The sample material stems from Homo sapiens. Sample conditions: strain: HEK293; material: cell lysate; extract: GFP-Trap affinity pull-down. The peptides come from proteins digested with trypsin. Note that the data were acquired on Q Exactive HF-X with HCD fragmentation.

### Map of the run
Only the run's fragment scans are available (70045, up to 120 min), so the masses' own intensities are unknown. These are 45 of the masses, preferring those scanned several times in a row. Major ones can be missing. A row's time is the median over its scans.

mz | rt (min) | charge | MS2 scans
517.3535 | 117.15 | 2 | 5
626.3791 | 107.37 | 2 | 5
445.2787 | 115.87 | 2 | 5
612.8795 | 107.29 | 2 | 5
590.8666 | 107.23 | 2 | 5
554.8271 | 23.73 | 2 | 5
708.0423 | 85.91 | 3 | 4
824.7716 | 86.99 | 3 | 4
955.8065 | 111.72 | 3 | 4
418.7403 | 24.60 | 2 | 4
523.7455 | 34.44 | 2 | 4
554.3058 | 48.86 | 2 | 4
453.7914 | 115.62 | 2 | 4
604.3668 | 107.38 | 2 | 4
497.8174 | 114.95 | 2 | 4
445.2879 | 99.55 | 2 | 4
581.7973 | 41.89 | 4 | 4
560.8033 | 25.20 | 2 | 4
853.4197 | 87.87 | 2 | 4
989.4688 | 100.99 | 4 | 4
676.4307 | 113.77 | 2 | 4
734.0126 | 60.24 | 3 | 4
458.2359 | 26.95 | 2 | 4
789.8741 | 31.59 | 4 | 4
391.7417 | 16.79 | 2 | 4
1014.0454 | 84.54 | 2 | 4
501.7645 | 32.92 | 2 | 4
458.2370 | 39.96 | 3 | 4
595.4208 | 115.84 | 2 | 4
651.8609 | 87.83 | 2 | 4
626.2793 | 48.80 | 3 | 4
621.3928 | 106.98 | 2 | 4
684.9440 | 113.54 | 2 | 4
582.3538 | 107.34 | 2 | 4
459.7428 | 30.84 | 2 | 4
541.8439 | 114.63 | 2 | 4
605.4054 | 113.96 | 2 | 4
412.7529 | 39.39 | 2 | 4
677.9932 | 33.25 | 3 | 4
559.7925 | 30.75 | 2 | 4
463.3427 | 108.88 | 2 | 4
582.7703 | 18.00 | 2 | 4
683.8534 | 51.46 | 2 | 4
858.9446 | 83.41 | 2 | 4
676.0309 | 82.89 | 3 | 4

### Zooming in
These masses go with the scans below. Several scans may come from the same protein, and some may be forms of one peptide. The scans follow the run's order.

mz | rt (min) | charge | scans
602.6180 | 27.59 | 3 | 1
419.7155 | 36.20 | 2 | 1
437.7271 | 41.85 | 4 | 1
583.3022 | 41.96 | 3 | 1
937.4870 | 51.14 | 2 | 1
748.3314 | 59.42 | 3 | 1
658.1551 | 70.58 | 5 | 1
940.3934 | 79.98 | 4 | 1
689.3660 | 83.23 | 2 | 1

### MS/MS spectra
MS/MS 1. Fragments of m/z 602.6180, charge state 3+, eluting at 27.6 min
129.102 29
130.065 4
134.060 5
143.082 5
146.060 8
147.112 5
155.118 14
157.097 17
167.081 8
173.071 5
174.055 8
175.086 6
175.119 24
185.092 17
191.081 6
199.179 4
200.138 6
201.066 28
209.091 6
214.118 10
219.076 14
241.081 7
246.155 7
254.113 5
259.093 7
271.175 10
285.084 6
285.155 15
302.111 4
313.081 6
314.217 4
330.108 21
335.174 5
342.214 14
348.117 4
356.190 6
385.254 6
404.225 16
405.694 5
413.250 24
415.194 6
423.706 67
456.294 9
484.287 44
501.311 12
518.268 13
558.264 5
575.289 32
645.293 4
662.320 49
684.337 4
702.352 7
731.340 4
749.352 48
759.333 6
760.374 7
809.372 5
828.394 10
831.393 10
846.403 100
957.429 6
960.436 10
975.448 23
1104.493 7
Call: KAAAAAW[+31.9898]EEPSSGNGTAR
How sure: very likely
Runners-up: none
Protein: Protein RCC2 (RCC2, Q9P258)
Fragment assignments: 175.119 -> y1 | 246.155 -> y2 | 404.225 -> y4 | 518.268 -> y5 | 575.289 -> y6 | 662.320 -> y7 | 749.352 -> y8 | 846.403 -> y9 | 423.706 -> y9++ | 975.448 -> y10 | 1104.493 -> y11 | 200.138 -> b2 | 271.175 -> b3 | 342.214 -> b4 | 413.250 -> b5 | 484.287 -> b6 | 702.352 -> b7 | 831.393 -> b8 | 960.436 -> b9 | 558.264 -> y6-NH3 | 645.293 -> y7-NH3 | 731.340 -> y8-H2O | 828.394 -> y9-H2O | 415.194 -> y9-NH3++ | 957.429 -> y10-H2O | 759.333 -> y15-H2O++ | 314.217 -> a4 | 385.254 -> a5 | 456.294 -> a6 | 143.082 -> internal-AA | 157.097 -> internal-PS-CO | 167.081 -> internal-PS-H2O | 185.092 -> internal-PS | 214.118 -> internal-AAA | 241.081 -> internal-EE-H2O | 259.093 -> internal-EE | 285.155 -> internal-AAAA | 330.108 -> internal-W[+31.9898]E-H2O | 348.117 -> internal-W[+31.9898]E

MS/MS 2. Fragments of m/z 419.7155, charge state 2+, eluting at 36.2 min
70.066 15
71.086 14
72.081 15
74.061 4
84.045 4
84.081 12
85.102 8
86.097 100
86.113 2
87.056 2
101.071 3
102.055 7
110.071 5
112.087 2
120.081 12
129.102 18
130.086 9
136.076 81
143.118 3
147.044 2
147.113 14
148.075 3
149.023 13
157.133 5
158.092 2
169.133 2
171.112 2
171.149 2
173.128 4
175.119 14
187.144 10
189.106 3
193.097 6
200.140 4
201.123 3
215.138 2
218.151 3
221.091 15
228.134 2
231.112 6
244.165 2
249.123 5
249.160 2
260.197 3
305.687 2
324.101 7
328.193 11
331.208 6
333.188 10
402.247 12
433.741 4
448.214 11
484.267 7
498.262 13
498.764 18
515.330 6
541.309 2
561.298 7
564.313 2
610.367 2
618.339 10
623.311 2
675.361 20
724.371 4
Call: YGCLAGVR
How sure: near certain
Runners-up: none
Protein: Protein RCC2 (RCC2, Q9P258)
Fragment assignments: 175.119 -> y1 | 331.208 -> y3 | 402.247 -> y4 | 515.330 -> y5 | 618.339 -> y6 | 675.361 -> y7 | 221.091 -> b2 | 324.101 -> b3 | 158.092 -> y1-NH3 | 193.097 -> a2 | 228.134 -> internal-AGV | 72.081 -> immonium V | 86.097 -> immonium L/I | 112.087 -> immonium R-NH3 | 136.076 -> immonium Y

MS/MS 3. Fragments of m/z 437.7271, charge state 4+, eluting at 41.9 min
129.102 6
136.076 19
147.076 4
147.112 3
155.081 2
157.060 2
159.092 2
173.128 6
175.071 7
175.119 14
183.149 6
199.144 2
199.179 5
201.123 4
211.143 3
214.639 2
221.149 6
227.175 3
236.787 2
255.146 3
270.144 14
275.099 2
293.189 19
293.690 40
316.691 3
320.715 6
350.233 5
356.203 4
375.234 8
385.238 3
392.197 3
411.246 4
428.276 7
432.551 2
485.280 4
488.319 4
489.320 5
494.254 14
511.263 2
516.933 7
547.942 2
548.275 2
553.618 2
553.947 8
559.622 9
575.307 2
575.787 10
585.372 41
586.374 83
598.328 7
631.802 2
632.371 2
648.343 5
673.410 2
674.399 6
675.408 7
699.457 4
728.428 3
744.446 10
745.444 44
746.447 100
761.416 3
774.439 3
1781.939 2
Call: AQRIEYDCELVPRR
How sure: near certain
Runners-up: none
Protein: Protein RCC2 (RCC2, Q9P258)
Fragment assignments: 175.119 -> y1 | 428.276 -> y3 | 214.639 -> y3++ | 320.715 -> y5++ | 385.238 -> y6++ | 494.254 -> y8++ | 575.787 -> y9++ | 516.933 -> y12+++ | 559.622 -> y13+++ | 356.203 -> b3 | 598.328 -> b5 | 411.246 -> y3-NH3 | 631.802 -> y10-NH3++ | 136.076 -> immonium Y

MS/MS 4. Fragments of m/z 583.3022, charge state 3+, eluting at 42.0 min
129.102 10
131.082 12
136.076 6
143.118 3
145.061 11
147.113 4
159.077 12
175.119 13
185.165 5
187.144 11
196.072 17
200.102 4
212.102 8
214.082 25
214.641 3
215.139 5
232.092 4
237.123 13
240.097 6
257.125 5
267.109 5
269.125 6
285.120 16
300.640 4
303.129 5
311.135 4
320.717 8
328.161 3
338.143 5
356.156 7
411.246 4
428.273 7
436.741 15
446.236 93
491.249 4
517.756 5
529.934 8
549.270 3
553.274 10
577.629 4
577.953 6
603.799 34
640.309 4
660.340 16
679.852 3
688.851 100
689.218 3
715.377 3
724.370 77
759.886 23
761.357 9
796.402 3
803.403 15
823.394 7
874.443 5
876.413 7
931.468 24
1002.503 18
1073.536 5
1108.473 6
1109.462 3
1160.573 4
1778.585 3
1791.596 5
Same neutral mass as scan 3, at another charge and at about the same time. Recurring here: scan 3's y1, y3, y3++ and y5++.
Call: AQRIEYDCELVPRR
How sure: very likely
Runners-up: none
Protein: Protein RCC2 (RCC2, Q9P258)
Fragment assignments: 175.119 -> y1 | 428.273 -> y3 | 214.641 -> y3++ | 320.717 -> y5++ | 436.741 -> y7++ | 640.309 -> y10++ | 200.102 -> b2 | 876.413 -> b7 | 1108.473 -> b9 | 411.246 -> y3-NH3 | 577.629 -> prec-NH3+++ | 874.443 -> prec++ | 136.076 -> immonium Y

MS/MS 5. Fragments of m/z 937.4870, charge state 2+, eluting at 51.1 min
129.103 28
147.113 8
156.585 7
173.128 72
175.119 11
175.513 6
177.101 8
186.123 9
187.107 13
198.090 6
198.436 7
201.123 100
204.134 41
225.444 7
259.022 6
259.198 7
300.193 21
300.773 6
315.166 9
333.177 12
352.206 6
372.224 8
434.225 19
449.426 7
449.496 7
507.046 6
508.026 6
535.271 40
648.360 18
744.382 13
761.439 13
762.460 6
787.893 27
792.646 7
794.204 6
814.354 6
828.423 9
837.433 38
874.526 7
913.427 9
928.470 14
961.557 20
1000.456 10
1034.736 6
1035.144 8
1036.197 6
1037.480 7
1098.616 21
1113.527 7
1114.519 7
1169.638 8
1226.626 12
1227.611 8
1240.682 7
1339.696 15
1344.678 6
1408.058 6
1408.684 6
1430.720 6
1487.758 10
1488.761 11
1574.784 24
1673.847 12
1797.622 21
Call: TVVSGSCAAHSLLITTEGK
How sure: near certain
Runners-up: none
Protein: Protein RCC2 (RCC2, Q9P258)
Fragment assignments: 147.113 -> y1 | 204.134 -> y2 | 333.177 -> y3 | 434.225 -> y4 | 535.271 -> y5 | 648.360 -> y6 | 761.439 -> y7 | 874.526 -> y8 | 961.557 -> y9 | 1098.616 -> y10 | 1169.638 -> y11 | 1240.682 -> y12 | 1430.720 -> y14 | 1487.758 -> y15 | 744.382 -> y15++ | 1574.784 -> y16 | 787.893 -> y16++ | 1673.847 -> y17 | 837.433 -> y17++ | 201.123 -> b2 | 300.193 -> b3 | 913.427 -> b10 | 1000.456 -> b11 | 1113.527 -> b12 | 1226.626 -> b13 | 1339.696 -> b14 | 129.103 -> y1-H2O | 186.123 -> y2-H2O | 187.107 -> y2-NH3 | 315.166 -> y3-H2O | 828.423 -> y17-H2O++ | 173.128 -> a2 | 928.470 -> prec-H2O++ | 1488.761 -> y15 iso1

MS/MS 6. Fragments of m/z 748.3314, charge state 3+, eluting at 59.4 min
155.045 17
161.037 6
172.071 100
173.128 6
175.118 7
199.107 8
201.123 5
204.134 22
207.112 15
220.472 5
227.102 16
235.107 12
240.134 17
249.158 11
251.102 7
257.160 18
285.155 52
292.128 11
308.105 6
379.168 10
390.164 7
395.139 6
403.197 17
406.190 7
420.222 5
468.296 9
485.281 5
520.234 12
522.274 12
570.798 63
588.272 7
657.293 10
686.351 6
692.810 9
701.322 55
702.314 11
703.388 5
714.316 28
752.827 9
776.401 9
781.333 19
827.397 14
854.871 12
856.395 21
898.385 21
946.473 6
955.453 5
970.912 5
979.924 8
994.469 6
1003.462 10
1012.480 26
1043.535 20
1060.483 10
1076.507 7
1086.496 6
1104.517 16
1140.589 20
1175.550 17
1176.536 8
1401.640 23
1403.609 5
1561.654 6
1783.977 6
Call: GNLYSFGCPEYGQLGHNSDGK
How sure: near certain
Runners-up: none
Protein: Protein RCC2 (RCC2, Q9P258)
Fragment assignments: 204.134 -> y2 | 406.190 -> y4 | 520.234 -> y5 | 657.293 -> y6 | 714.316 -> y7 | 827.397 -> y8 | 955.453 -> y9 | 1012.480 -> y10 | 1175.550 -> y11 | 588.272 -> y11++ | 1401.640 -> y13 | 701.322 -> y13++ | 752.827 -> y14++ | 1561.654 -> y15 | 781.333 -> y15++ | 854.871 -> y16++ | 898.385 -> y17++ | 979.924 -> y18++ | 172.071 -> b2 | 285.155 -> b3 | 994.469 -> y10-H2O | 692.810 -> y13-NH3++ | 970.912 -> y18-H2O++ | 155.045 -> b2-NH3 | 257.160 -> a3 | 161.037 -> internal-GC | 199.107 -> internal-PE-CO | 207.112 -> internal-SF-CO | 227.102 -> internal-PE | 235.107 -> internal-SF | 251.102 -> internal-YS | 292.128 -> internal-SFG | 308.105 -> internal-FGC | 390.164 -> internal-PEY | 395.139 -> internal-SFGC
Further peaks fit a co-eluting peptide: AAREECPVFTPPGGETLDQVK, charge 3, m/z 748.70; its peaks: 856.395 -> b8 | 1003.462 -> b9 | 1043.535 -> y10 | 1104.517 -> b10 | 1140.589 -> y11

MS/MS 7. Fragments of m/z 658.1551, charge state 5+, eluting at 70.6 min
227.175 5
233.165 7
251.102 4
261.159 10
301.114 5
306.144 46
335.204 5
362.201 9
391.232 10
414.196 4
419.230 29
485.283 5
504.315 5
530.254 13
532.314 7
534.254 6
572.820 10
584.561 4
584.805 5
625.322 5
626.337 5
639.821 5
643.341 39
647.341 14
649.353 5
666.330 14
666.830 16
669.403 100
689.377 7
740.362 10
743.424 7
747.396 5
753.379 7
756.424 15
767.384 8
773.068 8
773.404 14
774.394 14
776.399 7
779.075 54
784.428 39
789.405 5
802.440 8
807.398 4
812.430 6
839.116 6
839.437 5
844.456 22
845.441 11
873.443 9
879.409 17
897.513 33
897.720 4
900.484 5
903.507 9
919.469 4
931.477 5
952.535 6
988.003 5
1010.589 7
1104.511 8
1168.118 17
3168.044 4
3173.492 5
Call: TKDGQILPVPNVVVRDVACGANHTLVLDSQK
How sure: toss-up
Runners-up: none
Protein: Protein RCC2 (RCC2, Q9P258), if the peptide is right
Fragment assignments: 362.201 -> y3 | 689.377 -> y6 | 903.507 -> y8 | 1168.118 -> y22++ | 779.075 -> y22+++ | 844.456 -> y24+++ | 530.254 -> b5 | 643.341 -> b6 | 756.424 -> b7 | 952.535 -> b9 | 625.322 -> b6-H2O | 301.114 -> internal-DGQ | 414.196 -> internal-DGQI

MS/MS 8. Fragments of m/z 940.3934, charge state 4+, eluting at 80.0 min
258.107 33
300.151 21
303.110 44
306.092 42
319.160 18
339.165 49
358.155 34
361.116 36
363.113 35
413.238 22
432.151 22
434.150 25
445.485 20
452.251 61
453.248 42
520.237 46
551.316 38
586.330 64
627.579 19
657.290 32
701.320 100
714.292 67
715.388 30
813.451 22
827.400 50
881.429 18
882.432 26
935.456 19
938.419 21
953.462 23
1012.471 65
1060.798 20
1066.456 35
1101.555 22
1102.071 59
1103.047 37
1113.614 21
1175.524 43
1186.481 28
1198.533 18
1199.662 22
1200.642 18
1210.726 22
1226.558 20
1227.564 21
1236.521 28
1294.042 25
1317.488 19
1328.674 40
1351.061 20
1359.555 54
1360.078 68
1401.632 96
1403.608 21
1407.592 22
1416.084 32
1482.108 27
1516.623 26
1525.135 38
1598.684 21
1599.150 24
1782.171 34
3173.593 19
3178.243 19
Call: MACGAEFSMIM[+15.9949]DCKGNLYS[-18.0106]FGCPEYGQLGHNSDGK
How sure: long shot
Runners-up: MACGAEFSMIM[+15.9949]D[-18.0106]CKGNLYSFGCPEYGQLGHNSDGK, long shot
Too few site-determining ions to place the modification firmly.
Protein: Protein RCC2 (RCC2, Q9P258), if the peptide is right
Fragment assignments (top candidate): 319.160 -> y3 | 520.237 -> y5 | 657.290 -> y6 | 827.400 -> y8 | 1012.471 -> y10 | 1175.524 -> y11 | 1401.632 -> y13 | 701.320 -> y13++ | 1359.555 -> y25++ | 1416.084 -> y26++ | 1525.135 -> y28++ | 1598.684 -> y29++ | 306.092 -> b3 | 363.113 -> b4 | 434.150 -> b5 | 938.419 -> y9-NH3 | 1351.061 -> y25-NH3++ | 1407.592 -> y26-NH3++ | 1516.623 -> y28-NH3++ | 258.107 -> internal-GAE | 303.110 -> internal-ACGA | 361.116 -> internal-CGAE

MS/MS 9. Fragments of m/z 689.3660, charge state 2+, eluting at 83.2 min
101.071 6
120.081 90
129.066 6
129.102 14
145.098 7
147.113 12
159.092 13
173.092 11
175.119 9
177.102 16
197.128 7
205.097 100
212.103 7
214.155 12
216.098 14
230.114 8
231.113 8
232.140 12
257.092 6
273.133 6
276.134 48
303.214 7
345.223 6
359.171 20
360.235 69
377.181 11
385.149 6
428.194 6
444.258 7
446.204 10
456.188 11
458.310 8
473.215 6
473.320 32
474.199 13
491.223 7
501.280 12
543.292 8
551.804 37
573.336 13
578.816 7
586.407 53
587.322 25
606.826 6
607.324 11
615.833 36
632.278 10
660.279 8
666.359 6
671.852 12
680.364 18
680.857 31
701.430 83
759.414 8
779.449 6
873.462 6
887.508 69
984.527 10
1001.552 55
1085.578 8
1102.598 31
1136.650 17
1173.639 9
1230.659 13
Call: FGATNWDLIGRK
How sure: near certain
Runners-up: none
Protein: Protein RCC2 (RCC2, Q9P258)
Fragment assignments: 147.113 -> y1 | 303.214 -> y2 | 360.235 -> y3 | 473.320 -> y4 | 586.407 -> y5 | 701.430 -> y6 | 887.508 -> y7 | 444.258 -> y7++ | 1001.552 -> y8 | 501.280 -> y8++ | 1102.598 -> y9 | 551.804 -> y9++ | 1173.639 -> y10 | 587.322 -> y10++ | 1230.659 -> y11 | 615.833 -> y11++ | 205.097 -> b2 | 276.134 -> b3 | 377.181 -> b4 | 491.223 -> b5 | 129.102 -> y1-H2O | 984.527 -> y8-NH3 | 1085.578 -> y9-NH3 | 543.292 -> y9-NH3++ | 606.826 -> y11-H2O++ | 607.324 -> y11-NH3++ | 359.171 -> b4-H2O | 473.215 -> b5-H2O | 474.199 -> b5-NH3 | 660.279 -> b6-NH3 | 177.102 -> a2 | 680.364 -> prec-H2O++ | 680.857 -> prec-NH3++ | 101.071 -> internal-GA-CO | 129.066 -> internal-GA | 145.098 -> internal-AT-CO | 173.092 -> internal-AT | 212.103 -> internal-GAT-H2O | 216.098 -> internal-TN | 230.114 -> internal-GAT | 120.081 -> immonium F | 159.092 -> immonium W

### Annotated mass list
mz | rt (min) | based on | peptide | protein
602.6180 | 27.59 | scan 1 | KAAAAAW[+31.9898]EEPSSGNGTAR | RCC2
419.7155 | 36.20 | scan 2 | YGCLAGVR | RCC2
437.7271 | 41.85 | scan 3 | AQRIEYDCELVPRR | RCC2
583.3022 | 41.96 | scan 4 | AQRIEYDCELVPRR | RCC2
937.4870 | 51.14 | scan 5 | TVVSGSCAAHSLLITTEGK | RCC2
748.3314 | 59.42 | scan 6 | GNLYSFGCPEYGQLGHNSDGK | RCC2
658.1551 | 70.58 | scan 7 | TKDGQILPVPNVVVRDVACGANHTLVLDSQK (uncertain) | RCC2, if the peptide is right
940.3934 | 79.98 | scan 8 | MACGAEFSMIM[+15.9949]DCKGNLYS[-18.0106]FGCPEYGQLGHNSDGK (only a guess) | RCC2, if the peptide is right
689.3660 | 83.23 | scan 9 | FGATNWDLIGRK | RCC2

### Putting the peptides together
- Scans 1, 2, 3, 4, 5, 6 and 9: 6 peptides of Protein RCC2 (RCC2, Q9P258). These scans cover residues 5-22, 109-120, 142-149, 152-170, 273-293 and 298-311 of its 522 residues. Scans 7 and 8 may belong here too.